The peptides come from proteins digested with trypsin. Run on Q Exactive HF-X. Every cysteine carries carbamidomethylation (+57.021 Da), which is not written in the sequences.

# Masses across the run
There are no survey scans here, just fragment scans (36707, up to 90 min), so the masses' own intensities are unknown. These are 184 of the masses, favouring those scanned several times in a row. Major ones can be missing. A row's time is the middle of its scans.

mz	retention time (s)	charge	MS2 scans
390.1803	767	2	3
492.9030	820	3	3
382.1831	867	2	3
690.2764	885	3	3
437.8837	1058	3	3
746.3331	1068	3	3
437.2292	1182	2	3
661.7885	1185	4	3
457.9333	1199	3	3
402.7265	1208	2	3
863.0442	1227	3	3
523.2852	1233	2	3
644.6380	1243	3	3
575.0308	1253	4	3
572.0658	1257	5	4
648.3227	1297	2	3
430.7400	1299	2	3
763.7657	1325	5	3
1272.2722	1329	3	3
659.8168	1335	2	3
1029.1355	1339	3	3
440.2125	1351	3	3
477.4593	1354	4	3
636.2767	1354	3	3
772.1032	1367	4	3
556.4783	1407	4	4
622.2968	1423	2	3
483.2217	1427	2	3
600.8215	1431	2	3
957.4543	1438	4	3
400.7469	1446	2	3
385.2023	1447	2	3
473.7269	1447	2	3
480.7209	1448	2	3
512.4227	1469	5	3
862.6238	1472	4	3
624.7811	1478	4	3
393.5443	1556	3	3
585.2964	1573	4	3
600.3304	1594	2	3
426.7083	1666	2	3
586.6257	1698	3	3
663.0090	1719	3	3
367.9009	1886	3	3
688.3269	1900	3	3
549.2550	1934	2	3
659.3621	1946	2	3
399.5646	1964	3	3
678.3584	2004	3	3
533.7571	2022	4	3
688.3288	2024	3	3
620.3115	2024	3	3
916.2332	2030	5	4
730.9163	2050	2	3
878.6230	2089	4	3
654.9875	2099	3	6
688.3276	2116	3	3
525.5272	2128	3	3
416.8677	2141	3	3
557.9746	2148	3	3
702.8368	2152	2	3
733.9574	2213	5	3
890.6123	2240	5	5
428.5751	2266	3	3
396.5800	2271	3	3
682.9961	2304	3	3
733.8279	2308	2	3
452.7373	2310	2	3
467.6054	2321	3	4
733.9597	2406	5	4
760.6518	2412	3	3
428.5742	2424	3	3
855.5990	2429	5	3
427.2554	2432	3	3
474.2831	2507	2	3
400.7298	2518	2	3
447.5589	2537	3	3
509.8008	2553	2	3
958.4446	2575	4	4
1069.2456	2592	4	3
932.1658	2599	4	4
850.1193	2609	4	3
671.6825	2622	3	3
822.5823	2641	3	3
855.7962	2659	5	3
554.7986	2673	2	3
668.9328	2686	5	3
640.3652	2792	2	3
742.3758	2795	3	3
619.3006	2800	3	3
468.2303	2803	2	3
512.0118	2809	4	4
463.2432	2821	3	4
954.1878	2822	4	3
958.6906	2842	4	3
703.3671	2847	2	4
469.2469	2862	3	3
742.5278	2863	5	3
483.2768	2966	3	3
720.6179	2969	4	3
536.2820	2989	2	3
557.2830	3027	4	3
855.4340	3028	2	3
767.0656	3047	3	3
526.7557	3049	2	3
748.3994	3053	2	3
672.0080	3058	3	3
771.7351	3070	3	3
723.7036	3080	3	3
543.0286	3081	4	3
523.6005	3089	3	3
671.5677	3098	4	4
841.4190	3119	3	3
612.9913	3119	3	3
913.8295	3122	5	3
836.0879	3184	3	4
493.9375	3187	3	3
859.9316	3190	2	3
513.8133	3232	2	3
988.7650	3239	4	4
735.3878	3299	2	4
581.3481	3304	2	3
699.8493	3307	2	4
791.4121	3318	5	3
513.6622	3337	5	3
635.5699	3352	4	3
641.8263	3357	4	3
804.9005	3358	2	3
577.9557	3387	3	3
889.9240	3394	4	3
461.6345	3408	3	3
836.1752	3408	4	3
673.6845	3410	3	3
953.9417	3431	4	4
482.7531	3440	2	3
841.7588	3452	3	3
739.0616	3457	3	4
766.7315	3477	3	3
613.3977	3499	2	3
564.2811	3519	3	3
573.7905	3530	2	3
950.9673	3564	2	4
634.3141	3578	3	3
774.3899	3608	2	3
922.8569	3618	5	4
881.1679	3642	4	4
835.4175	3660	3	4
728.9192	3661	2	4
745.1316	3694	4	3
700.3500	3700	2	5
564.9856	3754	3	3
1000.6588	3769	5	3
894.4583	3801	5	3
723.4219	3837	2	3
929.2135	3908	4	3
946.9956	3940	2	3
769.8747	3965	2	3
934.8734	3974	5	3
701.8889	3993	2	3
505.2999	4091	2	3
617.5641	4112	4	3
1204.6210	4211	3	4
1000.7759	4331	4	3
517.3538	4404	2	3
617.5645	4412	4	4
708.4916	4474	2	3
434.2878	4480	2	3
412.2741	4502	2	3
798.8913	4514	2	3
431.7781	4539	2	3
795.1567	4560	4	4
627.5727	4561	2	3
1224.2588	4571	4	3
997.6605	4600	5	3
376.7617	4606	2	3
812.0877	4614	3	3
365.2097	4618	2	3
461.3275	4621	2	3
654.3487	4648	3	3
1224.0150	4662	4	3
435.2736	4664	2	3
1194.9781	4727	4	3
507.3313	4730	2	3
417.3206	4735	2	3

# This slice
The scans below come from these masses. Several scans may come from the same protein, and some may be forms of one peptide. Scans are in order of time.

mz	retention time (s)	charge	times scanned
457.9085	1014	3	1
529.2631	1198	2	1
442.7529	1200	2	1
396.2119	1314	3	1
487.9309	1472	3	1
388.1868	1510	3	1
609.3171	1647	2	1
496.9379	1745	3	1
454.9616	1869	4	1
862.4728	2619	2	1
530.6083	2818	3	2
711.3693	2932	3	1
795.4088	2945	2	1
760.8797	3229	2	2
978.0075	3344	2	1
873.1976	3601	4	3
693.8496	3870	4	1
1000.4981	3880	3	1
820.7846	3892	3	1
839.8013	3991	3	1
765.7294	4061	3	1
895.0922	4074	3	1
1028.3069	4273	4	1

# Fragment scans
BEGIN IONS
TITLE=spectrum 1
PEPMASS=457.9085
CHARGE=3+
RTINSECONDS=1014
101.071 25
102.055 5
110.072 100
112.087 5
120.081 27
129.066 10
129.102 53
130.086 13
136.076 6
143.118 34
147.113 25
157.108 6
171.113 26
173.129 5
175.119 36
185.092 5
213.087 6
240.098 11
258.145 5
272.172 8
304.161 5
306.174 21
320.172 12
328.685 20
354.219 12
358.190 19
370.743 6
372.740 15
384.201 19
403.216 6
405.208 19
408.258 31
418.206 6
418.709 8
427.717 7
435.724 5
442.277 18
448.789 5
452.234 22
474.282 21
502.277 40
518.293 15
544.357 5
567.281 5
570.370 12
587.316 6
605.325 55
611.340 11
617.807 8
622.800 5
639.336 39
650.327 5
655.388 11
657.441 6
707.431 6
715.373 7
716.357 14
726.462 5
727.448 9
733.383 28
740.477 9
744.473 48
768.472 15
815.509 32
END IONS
Match: RPTFHQSLTER [0.99]
Fragment matches:
- 101.071: Q immonium
- 102.055: E immonium
- 110.072: H immonium
- 112.087: R-NH3 immonium
- 120.081: F immonium
- 157.108: y1-H2O
- 175.119: y1
- 304.161: y2
- 320.172: b5²⁺
- 358.190: y6-H2O²⁺
- 384.201: b6²⁺
- 405.208: y3
- 418.709: b7-H2O²⁺
- 427.717: b7²⁺
- 435.724: y7²⁺
- 452.234: parent-NH3³⁺
- 474.282: a4
- 502.277: b4
- 518.293: y4
- 587.316: y5-H2O
- 605.325: y5
- 611.340: a5
- 639.336: b5
- 715.373: y6-H2O
- 716.357: y6-NH3
- 733.383: y6

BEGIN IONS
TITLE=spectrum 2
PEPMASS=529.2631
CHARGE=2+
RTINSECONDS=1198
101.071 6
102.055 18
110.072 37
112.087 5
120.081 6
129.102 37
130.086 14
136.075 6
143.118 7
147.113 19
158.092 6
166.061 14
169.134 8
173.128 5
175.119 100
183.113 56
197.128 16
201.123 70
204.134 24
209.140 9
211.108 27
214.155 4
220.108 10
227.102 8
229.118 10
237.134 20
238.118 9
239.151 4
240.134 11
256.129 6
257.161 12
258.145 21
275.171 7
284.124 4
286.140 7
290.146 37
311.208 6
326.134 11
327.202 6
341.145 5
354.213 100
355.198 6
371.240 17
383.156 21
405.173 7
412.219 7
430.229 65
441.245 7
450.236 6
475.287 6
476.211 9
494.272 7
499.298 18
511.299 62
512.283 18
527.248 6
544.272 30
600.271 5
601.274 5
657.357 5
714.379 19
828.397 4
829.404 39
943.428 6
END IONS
Match: EVDGLNPEGK [0.99]
Fragment matches:
- 102.055: a1
- 129.102: y1-H2O
- 130.086: y1-NH3
- 147.113: y1
- 201.123: a2
- 204.134: y2
- 211.108: b2-H2O
- 229.118: b2
- 284.124: int(PEG)
- 286.140: int(DGL)
- 326.134: b3-H2O
- 341.145: int(NPE)
- 383.156: b4-H2O
- 412.219: y4-H2O
- 430.229: y4
- 527.248: y5-NH3
- 544.272: y5
- 657.357: y6
- 714.379: y7
- 829.404: y8

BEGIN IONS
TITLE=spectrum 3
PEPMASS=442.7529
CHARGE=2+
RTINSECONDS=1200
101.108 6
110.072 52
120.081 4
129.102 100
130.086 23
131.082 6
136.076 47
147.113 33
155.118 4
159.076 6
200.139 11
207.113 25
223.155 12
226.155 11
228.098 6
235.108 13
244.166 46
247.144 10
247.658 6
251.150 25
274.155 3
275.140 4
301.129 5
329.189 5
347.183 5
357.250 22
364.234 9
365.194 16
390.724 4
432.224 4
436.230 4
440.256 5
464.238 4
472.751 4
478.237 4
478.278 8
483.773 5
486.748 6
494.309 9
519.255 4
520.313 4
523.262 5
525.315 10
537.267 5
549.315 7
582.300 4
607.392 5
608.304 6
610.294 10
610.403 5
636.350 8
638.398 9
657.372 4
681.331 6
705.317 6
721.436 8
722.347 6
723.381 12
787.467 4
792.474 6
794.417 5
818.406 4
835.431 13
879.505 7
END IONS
Match: NLHYPLK [0.85] or another sequence or form [0.15]
Fragment matches:
- 101.108: K immonium
- 110.072: H immonium
- 129.102: y1-H2O
- 130.086: y1-NH3
- 136.076: Y immonium
- 147.113: y1
- 200.139: a2
- 329.189: y5²⁺
- 347.183: b3-H2O
- 357.250: y3
- 365.194: b3
- 520.313: y4
- 657.372: y5

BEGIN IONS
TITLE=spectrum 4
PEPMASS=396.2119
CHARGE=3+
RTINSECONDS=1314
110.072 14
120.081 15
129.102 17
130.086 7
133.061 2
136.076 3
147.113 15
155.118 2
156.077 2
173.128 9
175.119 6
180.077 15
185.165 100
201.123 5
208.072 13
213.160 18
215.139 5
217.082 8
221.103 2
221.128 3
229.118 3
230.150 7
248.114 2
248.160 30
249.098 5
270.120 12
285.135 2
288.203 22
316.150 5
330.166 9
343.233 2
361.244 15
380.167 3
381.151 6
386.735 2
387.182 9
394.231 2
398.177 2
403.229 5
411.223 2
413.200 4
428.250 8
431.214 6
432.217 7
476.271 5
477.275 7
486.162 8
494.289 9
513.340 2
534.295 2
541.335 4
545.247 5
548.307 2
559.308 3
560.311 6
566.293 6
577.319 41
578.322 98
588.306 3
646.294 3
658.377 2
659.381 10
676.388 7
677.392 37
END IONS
Match: KVEALTFQHN [0.90]
Fragment matches:
- 110.072: H immonium
- 120.081: F immonium
- 133.061: y1
- 270.120: y2
- 380.167: y3-H2O
- 381.151: y3-NH3
- 398.177: y3
- 411.223: b4-NH3
- 428.250: b4
- 513.340: a5
- 541.335: b5
- 545.247: y4
- 646.294: y5

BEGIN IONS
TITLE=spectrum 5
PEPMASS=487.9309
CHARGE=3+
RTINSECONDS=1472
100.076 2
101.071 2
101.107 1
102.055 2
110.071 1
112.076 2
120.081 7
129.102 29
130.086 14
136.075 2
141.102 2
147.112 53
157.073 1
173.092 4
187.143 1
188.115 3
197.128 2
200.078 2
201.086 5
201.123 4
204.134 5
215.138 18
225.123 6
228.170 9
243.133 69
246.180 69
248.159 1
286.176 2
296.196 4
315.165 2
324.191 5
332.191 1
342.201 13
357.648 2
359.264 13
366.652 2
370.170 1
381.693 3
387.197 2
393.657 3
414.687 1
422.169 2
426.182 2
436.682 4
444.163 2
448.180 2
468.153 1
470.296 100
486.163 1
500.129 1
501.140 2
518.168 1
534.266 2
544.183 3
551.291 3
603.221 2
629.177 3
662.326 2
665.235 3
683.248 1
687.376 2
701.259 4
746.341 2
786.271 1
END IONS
Match: KGSNFQLNQLQGK [0.99]
Fragment matches:
- 101.071: Q immonium
- 101.107: a1
- 120.081: F immonium
- 129.102: y1-H2O
- 130.086: y1-NH3
- 147.112: y1
- 204.134: y2
- 315.165: y3-NH3
- 332.191: y3
- 370.170: b4-NH3
- 387.197: b4
- 534.266: b5
- 662.326: b6
- 687.376: y6

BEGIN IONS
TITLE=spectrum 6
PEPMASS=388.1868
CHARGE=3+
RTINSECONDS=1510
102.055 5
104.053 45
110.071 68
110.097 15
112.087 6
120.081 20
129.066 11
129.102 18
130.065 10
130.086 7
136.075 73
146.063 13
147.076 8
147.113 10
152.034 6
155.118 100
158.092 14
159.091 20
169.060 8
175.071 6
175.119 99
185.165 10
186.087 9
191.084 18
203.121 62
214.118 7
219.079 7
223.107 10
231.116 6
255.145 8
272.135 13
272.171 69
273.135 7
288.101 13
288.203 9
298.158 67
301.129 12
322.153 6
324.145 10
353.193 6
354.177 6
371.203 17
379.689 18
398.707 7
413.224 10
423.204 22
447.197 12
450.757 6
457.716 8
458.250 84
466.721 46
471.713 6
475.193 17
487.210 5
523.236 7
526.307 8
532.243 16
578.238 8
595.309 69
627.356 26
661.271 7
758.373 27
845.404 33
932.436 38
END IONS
Match: VMSSYHWPR [0.99]
Fragment matches:
- 104.053: M immonium
- 110.071: H immonium
- 112.087: R-NH3 immonium
- 136.075: Y immonium
- 147.076: int(SS-CO)
- 158.092: y1-NH3
- 159.091: W immonium
- 175.071: int(SS)
- 175.119: y1
- 191.084: int(MS-CO)
- 203.121: a2
- 219.079: int(MS)
- 231.116: b2
- 255.145: y2-NH3
- 272.171: y2
- 273.135: int(YH-CO)
- 298.158: y4²⁺
- 301.129: int(YH)
- 324.145: int(HW)
- 379.689: y5²⁺
- 423.204: y6²⁺
- 457.716: y7-H2O²⁺
- 458.250: y3
- 466.721: y7²⁺
- 475.193: int(SSYH)
- 487.210: int(YHW)
- 523.236: y8-H2O²⁺
- 532.243: y8²⁺
- 595.309: y4
- 758.373: y5
- 845.404: y6
- 932.436: y7

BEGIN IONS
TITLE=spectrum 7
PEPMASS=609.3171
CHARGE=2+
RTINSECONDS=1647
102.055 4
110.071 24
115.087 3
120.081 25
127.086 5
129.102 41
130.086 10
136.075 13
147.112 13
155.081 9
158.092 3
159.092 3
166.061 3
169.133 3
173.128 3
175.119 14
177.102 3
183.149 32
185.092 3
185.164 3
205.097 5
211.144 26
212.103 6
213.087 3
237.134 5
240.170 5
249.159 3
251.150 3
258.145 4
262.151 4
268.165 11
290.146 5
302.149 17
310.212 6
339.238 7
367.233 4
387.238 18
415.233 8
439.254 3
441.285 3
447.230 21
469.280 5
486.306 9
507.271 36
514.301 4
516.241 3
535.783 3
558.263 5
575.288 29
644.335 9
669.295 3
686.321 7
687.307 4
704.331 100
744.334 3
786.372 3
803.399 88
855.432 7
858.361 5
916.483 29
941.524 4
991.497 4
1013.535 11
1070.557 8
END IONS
Match: FGPLVEQGQSR [0.99]
Fragment matches:
- 102.055: E immonium
- 120.081: F immonium
- 127.086: int(GP-CO)
- 155.081: int(GP)
- 158.092: y1-NH3
- 175.119: y1
- 177.102: a2
- 183.149: int(PL-CO)
- 205.097: b2
- 211.144: int(PL)
- 262.151: y2
- 268.165: int(GPL)
- 302.149: b3
- 310.212: int(PLV)
- 367.233: int(GPLV)
- 387.238: a4
- 415.233: b4
- 439.254: int(PLVE)
- 447.230: y4
- 486.306: a5
- 507.271: y9²⁺
- 514.301: b5
- 535.783: y10²⁺
- 558.263: y5-NH3
- 575.288: y5
- 686.321: y6-H2O
- 687.307: y6-NH3
- 704.331: y6
- 786.372: y7-NH3
- 803.399: y7
- 916.483: y8
- 1013.535: y9
- 1070.557: y10

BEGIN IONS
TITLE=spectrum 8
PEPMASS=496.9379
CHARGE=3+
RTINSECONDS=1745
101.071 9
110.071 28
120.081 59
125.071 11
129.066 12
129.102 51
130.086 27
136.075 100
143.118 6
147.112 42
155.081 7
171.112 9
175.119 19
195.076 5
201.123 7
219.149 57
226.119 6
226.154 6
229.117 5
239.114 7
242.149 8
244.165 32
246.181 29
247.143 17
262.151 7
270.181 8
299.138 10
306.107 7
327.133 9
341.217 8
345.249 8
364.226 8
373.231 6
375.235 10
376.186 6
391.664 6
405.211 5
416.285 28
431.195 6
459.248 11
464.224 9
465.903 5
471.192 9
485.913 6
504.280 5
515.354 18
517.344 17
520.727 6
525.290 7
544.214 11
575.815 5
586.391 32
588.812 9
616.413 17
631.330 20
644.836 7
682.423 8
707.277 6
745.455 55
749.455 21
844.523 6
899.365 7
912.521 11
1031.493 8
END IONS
Match: [+42.0106]-APQTHYYAVAVVK [0.90]
Fragment matches:
- 101.071: Q immonium
- 110.071: H immonium
- 129.102: y1-H2O
- 130.086: y1-NH3
- 136.075: Y immonium
- 147.112: y1
- 242.149: int(AVA)
- 246.181: y2
- 270.181: int(VAV)
- 341.217: int(AVAV)
- 345.249: y3
- 375.235: y7²⁺
- 405.211: int(YAVA)
- 416.285: y4
- 459.248: y12³⁺
- 464.224: int(PQTH)
- 515.354: y5
- 525.290: y9²⁺
- 575.815: y10²⁺
- 586.391: y6
- 631.330: y11-NH3²⁺
- 749.455: y7
- 912.521: y8

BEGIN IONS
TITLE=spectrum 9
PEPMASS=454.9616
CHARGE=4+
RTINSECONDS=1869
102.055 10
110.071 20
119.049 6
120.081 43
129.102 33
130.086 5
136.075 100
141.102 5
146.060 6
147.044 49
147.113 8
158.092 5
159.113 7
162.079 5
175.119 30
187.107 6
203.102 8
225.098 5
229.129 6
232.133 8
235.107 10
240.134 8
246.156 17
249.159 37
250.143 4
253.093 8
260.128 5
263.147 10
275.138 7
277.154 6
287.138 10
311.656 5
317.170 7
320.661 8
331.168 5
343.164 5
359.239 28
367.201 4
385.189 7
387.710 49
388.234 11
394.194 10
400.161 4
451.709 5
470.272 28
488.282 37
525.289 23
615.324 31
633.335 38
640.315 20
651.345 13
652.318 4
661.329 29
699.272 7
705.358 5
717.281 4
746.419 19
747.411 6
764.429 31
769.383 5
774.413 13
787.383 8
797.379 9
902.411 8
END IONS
Match: TEDHFSVVDFN[+0.9840]HNVR [0.99]
Fragment matches:
- 102.055: E immonium
- 110.071: H immonium
- 120.081: F immonium
- 158.092: y1-NH3
- 175.119: y1
- 203.102: a2
- 263.147: y4²⁺
- 320.661: y5²⁺
- 388.234: y3
- 394.194: y6²⁺
- 400.161: int(DHF)
- 451.709: y7²⁺
- 525.289: y4
- 640.315: y5
- 699.272: b6-H2O
- 717.281: b6
- 787.383: y6
- 902.411: y7

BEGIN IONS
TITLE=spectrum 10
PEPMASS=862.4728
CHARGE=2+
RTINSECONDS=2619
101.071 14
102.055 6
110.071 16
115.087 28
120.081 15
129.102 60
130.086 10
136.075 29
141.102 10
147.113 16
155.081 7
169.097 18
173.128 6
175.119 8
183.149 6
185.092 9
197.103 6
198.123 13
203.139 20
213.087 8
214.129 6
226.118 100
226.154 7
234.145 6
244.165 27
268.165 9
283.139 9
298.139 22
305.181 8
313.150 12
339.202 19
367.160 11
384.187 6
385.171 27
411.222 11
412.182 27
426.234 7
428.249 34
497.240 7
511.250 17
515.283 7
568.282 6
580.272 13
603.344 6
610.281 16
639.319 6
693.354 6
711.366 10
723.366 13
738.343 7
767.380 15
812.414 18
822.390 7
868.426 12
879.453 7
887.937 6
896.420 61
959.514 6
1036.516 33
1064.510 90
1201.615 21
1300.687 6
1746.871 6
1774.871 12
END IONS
Match: GVGPLVNQENINALASK [0.90]
Fragment matches:
- 101.071: Q immonium
- 102.055: E immonium
- 129.102: a2
- 130.086: y1-NH3
- 147.113: y1
- 234.145: y2
- 305.181: y3
- 603.344: y6
- 959.514: y9
- 1201.615: y11
- 1300.687: y12

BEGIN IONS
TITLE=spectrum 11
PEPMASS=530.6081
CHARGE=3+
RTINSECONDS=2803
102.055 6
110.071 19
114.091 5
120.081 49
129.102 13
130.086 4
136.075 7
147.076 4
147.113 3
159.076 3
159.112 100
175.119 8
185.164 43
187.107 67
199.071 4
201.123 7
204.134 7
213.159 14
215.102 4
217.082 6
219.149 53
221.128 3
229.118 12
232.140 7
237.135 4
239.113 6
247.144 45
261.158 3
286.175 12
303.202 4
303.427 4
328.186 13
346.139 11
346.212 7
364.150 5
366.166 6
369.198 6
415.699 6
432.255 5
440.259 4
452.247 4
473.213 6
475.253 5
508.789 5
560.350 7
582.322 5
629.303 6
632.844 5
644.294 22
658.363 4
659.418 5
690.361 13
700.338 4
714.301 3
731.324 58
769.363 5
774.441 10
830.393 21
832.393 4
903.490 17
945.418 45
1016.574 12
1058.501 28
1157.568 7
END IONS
Match: SVVFVIDVSGSMHGR [0.99]
Fragment matches:
- 110.071: H immonium
- 120.081: F immonium
- 159.112: a2
- 175.119: y1
- 185.164: int(VI-CO)
- 187.107: b2
- 201.123: int(ID-CO)
- 213.159: int(VI)
- 215.102: int(DV)
- 219.149: int(VF-CO)
- 229.118: int(ID)
- 232.140: y2
- 247.144: int(VF)
- 286.175: b3
- 328.186: int(VID)
- 346.212: int(VVF)
- 366.166: y7²⁺
- 369.198: y3
- 415.699: y8²⁺
- 473.213: y9²⁺
- 475.253: int(FVID)
- 644.294: y6
- 714.301: y7-NH3
- 731.324: y7
- 830.393: y8
- 945.418: y9
- 1058.501: y10
- 1157.568: y11
Probable second peptide in the scan: HTFSGVASVESSSGEAFHVGK, 4+, precursor 530.76. Ions: y1 147.113, y2 204.134, b2 239.113, y3 303.202, y4 440.259, b6 629.303, y6 658.363, b7 700.338

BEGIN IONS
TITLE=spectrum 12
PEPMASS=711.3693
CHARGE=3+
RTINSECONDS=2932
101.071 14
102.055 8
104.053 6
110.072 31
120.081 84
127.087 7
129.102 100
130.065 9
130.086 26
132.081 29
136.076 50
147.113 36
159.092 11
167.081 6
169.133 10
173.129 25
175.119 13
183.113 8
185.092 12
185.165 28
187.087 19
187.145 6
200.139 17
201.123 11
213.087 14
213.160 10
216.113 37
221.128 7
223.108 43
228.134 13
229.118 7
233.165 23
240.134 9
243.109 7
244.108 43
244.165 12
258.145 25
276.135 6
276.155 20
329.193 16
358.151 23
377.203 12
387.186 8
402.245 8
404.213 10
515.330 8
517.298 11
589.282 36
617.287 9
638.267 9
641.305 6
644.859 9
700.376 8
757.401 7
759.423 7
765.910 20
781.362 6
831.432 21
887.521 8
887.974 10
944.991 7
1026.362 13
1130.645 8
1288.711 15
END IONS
Match: GWNLMNQGTSGVKEIIQEK [0.99]
Fragment matches:
- 101.071: Q immonium
- 102.055: E immonium
- 104.053: M immonium
- 129.102: y1-H2O
- 130.086: y1-NH3
- 147.113: y1
- 159.092: W immonium
- 216.113: a2
- 244.108: b2
- 258.145: y2-H2O
- 276.155: y2
- 358.151: b3
- 387.186: y3-NH3
- 404.213: y3
- 517.298: y4
- 644.859: y12²⁺
- 700.376: y13-NH3²⁺
- 757.401: y14-NH3²⁺
- 759.423: y6
- 765.910: y14²⁺
- 831.432: y15²⁺
- 887.521: y7
- 887.974: y16²⁺
- 944.991: y17²⁺
- 1130.645: y10
- 1288.711: y12

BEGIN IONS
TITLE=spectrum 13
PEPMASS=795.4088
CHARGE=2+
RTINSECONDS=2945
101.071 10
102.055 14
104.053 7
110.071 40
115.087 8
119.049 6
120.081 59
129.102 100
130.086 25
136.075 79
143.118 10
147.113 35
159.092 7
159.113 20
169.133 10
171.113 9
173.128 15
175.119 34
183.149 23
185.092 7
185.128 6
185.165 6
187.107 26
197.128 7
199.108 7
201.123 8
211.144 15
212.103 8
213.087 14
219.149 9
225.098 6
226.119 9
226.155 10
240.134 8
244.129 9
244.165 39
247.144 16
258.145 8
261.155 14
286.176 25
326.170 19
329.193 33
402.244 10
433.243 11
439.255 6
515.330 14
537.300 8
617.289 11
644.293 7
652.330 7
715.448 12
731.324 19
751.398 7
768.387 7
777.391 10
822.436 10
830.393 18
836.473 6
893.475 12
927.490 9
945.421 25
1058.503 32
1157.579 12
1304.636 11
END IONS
Same neutral mass as scan 11, at another charge, but 2 min later. Shared peaks include scan 11's b3, y1, y6, y7, y8, y9, y10 and y11.
Match: SVVFVIDVSGSMHGR [0.99]
Fragment matches:
- 104.053: M immonium
- 110.071: H immonium
- 120.081: F immonium
- 159.113: a2
- 175.119: y1
- 187.107: b2
- 226.119: int(VSG-H2O)
- 244.129: int(VSG)
- 286.176: b3
- 433.243: b4
- 644.293: y6
- 731.324: y7
- 830.393: y8
- 945.421: y9
- 1058.503: y10
- 1157.579: y11
- 1304.636: y12

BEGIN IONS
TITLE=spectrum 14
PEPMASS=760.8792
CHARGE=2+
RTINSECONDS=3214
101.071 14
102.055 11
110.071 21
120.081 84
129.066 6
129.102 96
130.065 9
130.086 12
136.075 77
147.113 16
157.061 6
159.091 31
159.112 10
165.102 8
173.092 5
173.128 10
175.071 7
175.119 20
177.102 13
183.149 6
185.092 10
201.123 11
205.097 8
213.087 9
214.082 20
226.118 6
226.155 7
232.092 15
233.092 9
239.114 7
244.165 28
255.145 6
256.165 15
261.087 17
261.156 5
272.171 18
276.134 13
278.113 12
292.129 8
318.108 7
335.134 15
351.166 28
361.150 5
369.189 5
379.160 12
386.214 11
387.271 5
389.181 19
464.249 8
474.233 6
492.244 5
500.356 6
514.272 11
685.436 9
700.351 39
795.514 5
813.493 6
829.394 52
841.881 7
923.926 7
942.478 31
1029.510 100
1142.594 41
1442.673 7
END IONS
Match: SSGFLSIEWQNPR [0.99]
Fragment matches:
- 101.071: Q immonium
- 102.055: E immonium
- 120.081: F immonium
- 157.061: b2-H2O
- 159.091: W immonium
- 173.128: int(LS-CO)
- 175.071: b2
- 175.119: y1
- 177.102: int(GF-CO)
- 201.123: int(LS)
- 205.097: int(GF)
- 214.082: b3-H2O
- 232.092: b3
- 255.145: y2-NH3
- 272.171: y2
- 292.129: int(SGF)
- 351.166: a4
- 361.150: b4-H2O
- 369.189: y3-NH3
- 379.160: b4
- 386.214: y3
- 464.249: a5
- 474.233: b5-H2O
- 492.244: b5
- 514.272: y4
- 700.351: y5
- 829.394: y6
- 942.478: y7
- 1029.510: y8
- 1142.594: y9

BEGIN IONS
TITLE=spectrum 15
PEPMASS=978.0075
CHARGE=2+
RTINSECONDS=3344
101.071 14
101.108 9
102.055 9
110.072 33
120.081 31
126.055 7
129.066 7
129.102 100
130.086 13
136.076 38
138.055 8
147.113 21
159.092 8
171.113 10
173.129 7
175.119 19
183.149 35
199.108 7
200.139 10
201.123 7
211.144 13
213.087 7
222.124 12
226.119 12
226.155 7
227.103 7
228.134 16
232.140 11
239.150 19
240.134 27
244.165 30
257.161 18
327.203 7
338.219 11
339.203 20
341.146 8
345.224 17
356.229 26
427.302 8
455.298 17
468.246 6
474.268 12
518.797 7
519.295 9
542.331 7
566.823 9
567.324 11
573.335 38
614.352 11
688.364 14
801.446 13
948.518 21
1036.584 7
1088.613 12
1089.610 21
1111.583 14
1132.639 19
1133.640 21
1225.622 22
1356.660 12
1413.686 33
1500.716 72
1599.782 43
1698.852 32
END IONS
Match: KQVVSGMNYFLDVELGR [0.99]
Fragment matches:
- 101.071: Q immonium
- 101.108: a1
- 102.055: E immonium
- 120.081: F immonium
- 136.076: Y immonium
- 171.113: int(LG)
- 175.119: y1
- 200.139: int(QV-CO)
- 228.134: int(QV)
- 232.140: y2
- 239.150: b2-H2O
- 240.134: b2-NH3
- 257.161: b2
- 327.203: int(QVV)
- 338.219: b3-H2O
- 339.203: b3-NH3
- 345.224: y3
- 356.229: b3
- 427.302: a4
- 455.298: b4
- 474.268: y4
- 542.331: b5
- 573.335: y5
- 688.364: y6
- 801.446: y7
- 948.518: y8
- 1111.583: y9
- 1225.622: y10
- 1356.660: y11
- 1413.686: y12
- 1500.716: y13
- 1599.782: y14
- 1698.852: y15

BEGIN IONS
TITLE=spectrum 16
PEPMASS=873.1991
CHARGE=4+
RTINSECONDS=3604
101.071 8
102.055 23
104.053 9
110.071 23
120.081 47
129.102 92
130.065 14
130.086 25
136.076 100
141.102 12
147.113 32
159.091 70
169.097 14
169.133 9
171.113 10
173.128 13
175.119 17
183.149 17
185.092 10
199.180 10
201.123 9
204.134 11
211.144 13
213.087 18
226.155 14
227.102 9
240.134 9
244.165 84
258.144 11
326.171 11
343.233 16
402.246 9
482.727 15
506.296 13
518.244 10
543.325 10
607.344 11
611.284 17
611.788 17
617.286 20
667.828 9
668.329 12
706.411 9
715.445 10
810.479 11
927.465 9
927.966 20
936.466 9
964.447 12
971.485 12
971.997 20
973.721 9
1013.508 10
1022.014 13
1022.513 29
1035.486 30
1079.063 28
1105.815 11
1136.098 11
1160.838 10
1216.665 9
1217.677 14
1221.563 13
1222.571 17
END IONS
Match: APATEAGHSAAAWLLTAQGSGTHSPLYHFLLEGK [0.90]
Fragment matches:
- 101.071: Q immonium
- 102.055: E immonium
- 110.071: H immonium
- 120.081: F immonium
- 129.102: y1-H2O
- 130.086: y1-NH3
- 136.076: Y immonium
- 141.102: a2
- 147.113: y1
- 159.091: W immonium
- 169.097: b2
- 183.149: int(PL-CO)
- 185.092: int(SP)
- 204.134: y2
- 211.144: int(PL)
- 240.134: b3
- 482.727: b11²⁺
- 518.244: b12²⁺
- 611.284: b13²⁺
- 611.788: b13²⁺ M+1
- 667.828: b14²⁺
- 668.329: b14²⁺ M+1
- 706.411: y6
- 927.465: y17-NH3²⁺
- 964.447: b11
- 971.485: y18²⁺
- 1013.508: y19-NH3²⁺
- 1022.014: y19²⁺
- 1022.513: y19²⁺ M+1
- 1035.486: b12
- 1216.665: y10
- 1221.563: b13
- 1222.571: b13 M+1

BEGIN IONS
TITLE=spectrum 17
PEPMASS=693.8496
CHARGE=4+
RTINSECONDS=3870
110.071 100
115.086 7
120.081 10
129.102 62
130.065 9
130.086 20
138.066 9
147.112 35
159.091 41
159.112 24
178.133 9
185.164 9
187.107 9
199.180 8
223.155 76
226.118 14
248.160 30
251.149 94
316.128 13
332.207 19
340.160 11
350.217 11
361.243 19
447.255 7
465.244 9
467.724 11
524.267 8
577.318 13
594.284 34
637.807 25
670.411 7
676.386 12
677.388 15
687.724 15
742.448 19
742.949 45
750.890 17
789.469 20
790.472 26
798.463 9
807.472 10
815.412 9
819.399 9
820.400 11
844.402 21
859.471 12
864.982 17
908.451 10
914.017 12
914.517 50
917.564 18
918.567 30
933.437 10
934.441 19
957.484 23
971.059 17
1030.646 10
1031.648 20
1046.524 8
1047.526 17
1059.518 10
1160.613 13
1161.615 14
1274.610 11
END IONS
Match: SVDGKEDLIWELLSQAQEHFGKDK [0.90]
Fragment matches:
- 110.071: H immonium
- 120.081: F immonium
- 129.102: y1-H2O
- 130.086: y1-NH3
- 147.112: y1
- 159.091: W immonium
- 159.112: a2
- 187.107: b2
- 447.255: y4
- 637.807: y11²⁺
- 750.890: y13²⁺
- 815.412: y14²⁺
- 844.402: b8
- 908.451: y15²⁺
- 957.484: b9
- 1059.518: y9
- 1274.610: y11

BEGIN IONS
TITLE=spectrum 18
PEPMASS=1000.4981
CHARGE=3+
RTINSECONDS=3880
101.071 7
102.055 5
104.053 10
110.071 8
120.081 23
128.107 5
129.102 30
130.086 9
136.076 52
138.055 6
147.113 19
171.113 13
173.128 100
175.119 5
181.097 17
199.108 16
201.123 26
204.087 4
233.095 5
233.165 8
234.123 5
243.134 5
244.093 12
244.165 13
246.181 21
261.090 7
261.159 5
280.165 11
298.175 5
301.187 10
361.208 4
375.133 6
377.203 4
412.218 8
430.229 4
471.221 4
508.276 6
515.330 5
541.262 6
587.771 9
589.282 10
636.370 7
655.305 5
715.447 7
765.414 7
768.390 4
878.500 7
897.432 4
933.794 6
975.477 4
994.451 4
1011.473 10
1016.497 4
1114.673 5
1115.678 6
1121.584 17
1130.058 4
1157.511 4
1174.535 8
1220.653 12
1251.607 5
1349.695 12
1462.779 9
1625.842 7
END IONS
Match: SIPTVNENLENYYLEVNELEKFDVK [0.99]
Fragment matches:
- 102.055: E immonium
- 120.081: F immonium
- 129.102: y1-H2O
- 130.086: y1-NH3
- 136.076: Y immonium
- 147.113: y1
- 171.113: int(PT-CO)
- 173.128: a2
- 181.097: int(PT-H2O)
- 199.108: int(PT)
- 201.123: b2
- 243.134: int(LE)
- 244.093: int(NE)
- 246.181: y2
- 280.165: b3-H2O
- 298.175: b3
- 361.208: y3
- 412.218: int(PTVN)
- 471.221: int(NENL)
- 508.276: y4
- 541.262: int(PTVNE)
- 636.370: y5
- 655.305: int(PTVNEN)
- 765.414: y6
- 878.500: y7
- 933.794: y23³⁺
- 1016.497: y16²⁺
- 1121.584: y9
- 1130.058: y18²⁺
- 1220.653: y10
- 1251.607: y20²⁺
- 1349.695: y11
- 1462.779: y12
- 1625.842: y13

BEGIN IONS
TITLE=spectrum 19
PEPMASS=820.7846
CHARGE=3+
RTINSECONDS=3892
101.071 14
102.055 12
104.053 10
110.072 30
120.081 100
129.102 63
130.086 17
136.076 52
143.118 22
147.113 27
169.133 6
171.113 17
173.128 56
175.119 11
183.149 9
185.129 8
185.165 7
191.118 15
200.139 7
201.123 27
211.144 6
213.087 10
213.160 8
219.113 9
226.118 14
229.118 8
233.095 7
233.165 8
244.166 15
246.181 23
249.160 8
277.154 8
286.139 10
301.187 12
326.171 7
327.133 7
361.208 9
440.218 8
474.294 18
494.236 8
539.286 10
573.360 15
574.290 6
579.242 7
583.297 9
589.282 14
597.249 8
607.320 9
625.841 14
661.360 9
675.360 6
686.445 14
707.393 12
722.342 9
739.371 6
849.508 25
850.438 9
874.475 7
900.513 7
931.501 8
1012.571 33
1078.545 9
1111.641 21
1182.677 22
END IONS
Match: VADAHLDKVESIAVYYLVLDVK [0.99]
Fragment matches:
- 102.055: E immonium
- 110.072: H immonium
- 129.102: y1-H2O
- 130.086: y1-NH3
- 136.076: Y immonium
- 143.118: a2
- 147.113: y1
- 171.113: b2
- 173.128: int(SI-CO)
- 185.129: int(IA)
- 185.165: int(LV-CO)
- 201.123: int(SI)
- 213.160: int(LV)
- 229.118: int(LD)
- 246.181: y2
- 249.160: int(YL-CO)
- 277.154: int(YL)
- 286.139: b3
- 327.133: int(YY)
- 361.208: y3
- 440.218: int(YYL)
- 474.294: y4
- 494.236: b5
- 539.286: int(VYYL)
- 573.360: y5
- 574.290: b11-H2O²⁺
- 583.297: b11²⁺
- 607.320: b6
- 675.360: b13²⁺
- 686.445: y6
- 722.342: b7
- 849.508: y7
- 850.438: b8
- 931.501: b9-H2O
- 1012.571: y8
- 1078.545: b10
- 1111.641: y9
- 1182.677: y10

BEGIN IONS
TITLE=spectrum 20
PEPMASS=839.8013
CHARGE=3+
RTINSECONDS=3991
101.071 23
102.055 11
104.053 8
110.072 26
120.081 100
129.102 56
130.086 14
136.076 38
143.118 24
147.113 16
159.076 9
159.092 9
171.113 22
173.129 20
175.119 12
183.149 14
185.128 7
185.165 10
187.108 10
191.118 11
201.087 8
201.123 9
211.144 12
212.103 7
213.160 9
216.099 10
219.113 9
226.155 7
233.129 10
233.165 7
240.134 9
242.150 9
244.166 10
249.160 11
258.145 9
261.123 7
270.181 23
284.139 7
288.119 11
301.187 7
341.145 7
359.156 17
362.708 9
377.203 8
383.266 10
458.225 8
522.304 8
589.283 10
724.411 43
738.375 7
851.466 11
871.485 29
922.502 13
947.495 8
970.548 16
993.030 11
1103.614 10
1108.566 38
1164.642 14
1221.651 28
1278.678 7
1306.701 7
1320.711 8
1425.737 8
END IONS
Match: AVSVGTAVHIIEELQVFPAGQPVR [0.90]
Fragment matches:
- 101.071: Q immonium
- 102.055: E immonium
- 110.072: H immonium
- 120.081: F immonium
- 143.118: a2
- 171.113: b2
- 175.119: y1
- 240.134: b3-H2O
- 258.145: b3
- 362.708: y7²⁺
- 724.411: y7
- 871.485: y8
- 970.548: y9
- 1306.701: b13
Probable second peptide in the scan: SAEAVLGEALTDFSLR, 2+, precursor 839.94. Ions: b2 159.076, b3 288.119, b4 359.156, b5 458.225, y4 522.304, y6 738.375, y7 851.466, y8 922.502, y10 1108.566, y11 1221.651, y12 1320.711

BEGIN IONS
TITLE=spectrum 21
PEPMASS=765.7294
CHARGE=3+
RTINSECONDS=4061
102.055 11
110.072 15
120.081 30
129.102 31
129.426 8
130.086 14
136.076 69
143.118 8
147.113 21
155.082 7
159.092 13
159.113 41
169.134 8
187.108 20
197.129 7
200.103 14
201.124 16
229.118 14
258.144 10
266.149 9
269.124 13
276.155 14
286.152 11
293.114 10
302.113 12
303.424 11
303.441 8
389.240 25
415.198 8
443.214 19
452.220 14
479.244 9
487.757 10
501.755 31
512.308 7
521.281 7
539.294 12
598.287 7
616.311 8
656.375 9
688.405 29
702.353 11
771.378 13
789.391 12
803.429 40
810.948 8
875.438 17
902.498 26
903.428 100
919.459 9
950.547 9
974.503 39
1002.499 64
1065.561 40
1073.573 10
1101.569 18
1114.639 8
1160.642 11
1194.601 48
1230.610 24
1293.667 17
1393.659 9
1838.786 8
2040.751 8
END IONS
Match: ERPGVYSNVVEYVDWILEK [0.99]
Fragment matches:
- 102.055: a1
- 129.102: y1-H2O
- 130.086: y1-NH3
- 136.076: Y immonium
- 147.113: y1
- 155.082: int(PG)
- 159.092: W immonium
- 201.124: int(VE-CO)
- 229.118: int(VE)
- 258.144: y2-H2O
- 269.124: b2-NH3
- 276.155: y2
- 286.152: b2
- 293.114: int(EY)
- 302.113: int(DW)
- 389.240: y3
- 415.198: int(DWI)
- 443.214: b8-H2O²⁺
- 452.220: b8²⁺
- 501.755: b9²⁺
- 521.281: b5-H2O
- 539.294: b5
- 688.405: y5
- 702.353: b6
- 771.378: b7-H2O
- 789.391: b7
- 803.429: y6
- 875.438: a8
- 902.498: y7
- 903.428: b8
- 974.503: a9
- 1002.499: b9
- 1065.561: y8
- 1073.573: a10
- 1101.569: b10
- 1194.601: y9
- 1230.610: b11
- 1293.667: y10
- 1393.659: b12

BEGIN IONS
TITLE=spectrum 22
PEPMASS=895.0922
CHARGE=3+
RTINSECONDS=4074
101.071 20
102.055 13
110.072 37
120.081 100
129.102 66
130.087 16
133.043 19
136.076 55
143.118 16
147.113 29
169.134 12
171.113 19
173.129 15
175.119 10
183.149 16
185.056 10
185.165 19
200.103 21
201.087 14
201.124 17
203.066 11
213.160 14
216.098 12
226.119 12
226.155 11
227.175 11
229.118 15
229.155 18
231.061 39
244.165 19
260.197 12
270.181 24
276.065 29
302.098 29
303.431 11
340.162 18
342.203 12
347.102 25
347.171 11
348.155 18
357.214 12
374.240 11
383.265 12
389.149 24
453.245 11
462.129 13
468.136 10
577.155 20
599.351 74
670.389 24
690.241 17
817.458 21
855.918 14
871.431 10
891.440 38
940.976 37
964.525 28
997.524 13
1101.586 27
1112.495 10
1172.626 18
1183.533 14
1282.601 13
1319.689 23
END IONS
Match: DDACDLLVANNYFAHFFAPQNLK [0.99]
Fragment matches:
- 101.071: Q immonium
- 110.072: H immonium
- 120.081: F immonium
- 129.102: y1-H2O
- 130.087: y1-NH3
- 133.043: C(cam) immonium
- 136.076: Y immonium
- 143.118: int(VA-CO)
- 147.113: y1
- 171.113: int(VA)
- 185.165: int(LV-CO)
- 201.124: int(DL-CO)
- 203.066: a2
- 213.160: int(LV)
- 226.119: int(PQ)
- 227.175: int(LL)
- 229.118: int(DL)
- 231.061: b2
- 260.197: y2
- 276.065: int(CD)
- 302.098: b3
- 340.162: int(PQN)
- 342.203: int(DLL)
- 347.102: int(DAC)
- 357.214: y3-NH3
- 374.240: y3
- 389.149: int(CDL)
- 453.245: int(PQNL)
- 462.129: b4
- 577.155: b5
- 599.351: y5
- 670.389: y6
- 690.241: b6
- 817.458: y7
- 855.918: y14²⁺
- 891.440: y15²⁺
- 940.976: y16²⁺
- 964.525: y8
- 997.524: y17²⁺
- 1101.586: y9
- 1172.626: y10
- 1319.689: y11

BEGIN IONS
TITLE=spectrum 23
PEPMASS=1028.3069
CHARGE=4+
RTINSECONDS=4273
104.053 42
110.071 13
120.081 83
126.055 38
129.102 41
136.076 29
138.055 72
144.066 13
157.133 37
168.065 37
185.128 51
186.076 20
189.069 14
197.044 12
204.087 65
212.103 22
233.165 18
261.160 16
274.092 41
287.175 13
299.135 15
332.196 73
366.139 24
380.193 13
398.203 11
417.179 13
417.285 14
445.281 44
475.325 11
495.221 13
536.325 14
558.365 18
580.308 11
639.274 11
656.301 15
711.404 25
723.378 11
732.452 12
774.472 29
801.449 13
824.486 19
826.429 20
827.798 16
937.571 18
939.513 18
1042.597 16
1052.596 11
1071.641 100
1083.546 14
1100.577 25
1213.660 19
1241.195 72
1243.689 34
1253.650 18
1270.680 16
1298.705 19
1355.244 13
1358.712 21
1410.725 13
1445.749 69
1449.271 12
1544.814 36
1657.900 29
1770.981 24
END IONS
Match: AIFILNEANNLGMLDPNSVSLIILVSDGDPTVGELKLSK [0.99]
Fragment matches:
- 104.053: M immonium
- 120.081: F immonium
- 129.102: y1-H2O
- 157.133: a2
- 185.128: b2
- 189.069: int(GM)
- 212.103: int(PN)
- 233.165: int(IF-CO)
- 261.160: int(IF)
- 299.135: int(PNS)
- 332.196: b3
- 398.203: int(PNSV)
- 417.179: int(GMLD)
- 417.285: a4
- 445.281: b4
- 475.325: y4
- 536.325: y10²⁺
- 558.365: b5
- 723.378: y14²⁺
- 774.472: y7
- 801.449: b7
- 827.798: y24³⁺
- 1042.597: y20²⁺
- 1071.641: y10
- 1083.546: b10-NH3
- 1100.577: b10
- 1213.660: b11
- 1241.195: y24²⁺
- 1243.689: y12
- 1253.650: b12-NH3
- 1270.680: b12
- 1298.705: y25²⁺
- 1355.244: y26²⁺
- 1358.712: y13
- 1445.749: y14
- 1449.271: y28²⁺
- 1544.814: y15
- 1657.900: y16
- 1770.981: y17

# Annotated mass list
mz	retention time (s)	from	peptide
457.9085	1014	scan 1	RPTFHQSLTER
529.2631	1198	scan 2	EVDGLNPEGK
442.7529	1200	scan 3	NLHYPLK
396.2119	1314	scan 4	KVEALTFQHN
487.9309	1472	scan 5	KGSNFQLNQLQGK
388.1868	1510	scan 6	VMSSYHWPR
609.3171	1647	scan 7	FGPLVEQGQSR
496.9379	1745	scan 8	[+42.0106]-APQTHYYAVAVVK
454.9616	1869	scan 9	TEDHFSVVDFN[+0.9840]HNVR
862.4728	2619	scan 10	GVGPLVNQENINALASK
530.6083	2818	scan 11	SVVFVIDVSGSMHGR
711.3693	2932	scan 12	GWNLMNQGTSGVKEIIQEK
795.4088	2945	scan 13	SVVFVIDVSGSMHGR
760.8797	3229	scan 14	SSGFLSIEWQNPR
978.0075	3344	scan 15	KQVVSGMNYFLDVELGR
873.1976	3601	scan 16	APATEAGHSAAAWLLTAQGSGTHSPLYHFLLEGK
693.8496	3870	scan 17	SVDGKEDLIWELLSQAQEHFGKDK
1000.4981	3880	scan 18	SIPTVNENLENYYLEVNELEKFDVK
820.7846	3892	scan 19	VADAHLDKVESIAVYYLVLDVK
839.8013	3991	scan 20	AVSVGTAVHIIEELQVFPAGQPVR
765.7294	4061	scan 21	ERPGVYSNVVEYVDWILEK
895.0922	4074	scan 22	DDACDLLVANNYFAHFFAPQNLK
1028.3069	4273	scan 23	AIFILNEANNLGMLDPNSVSLIILVSDGDPTVGELKLSK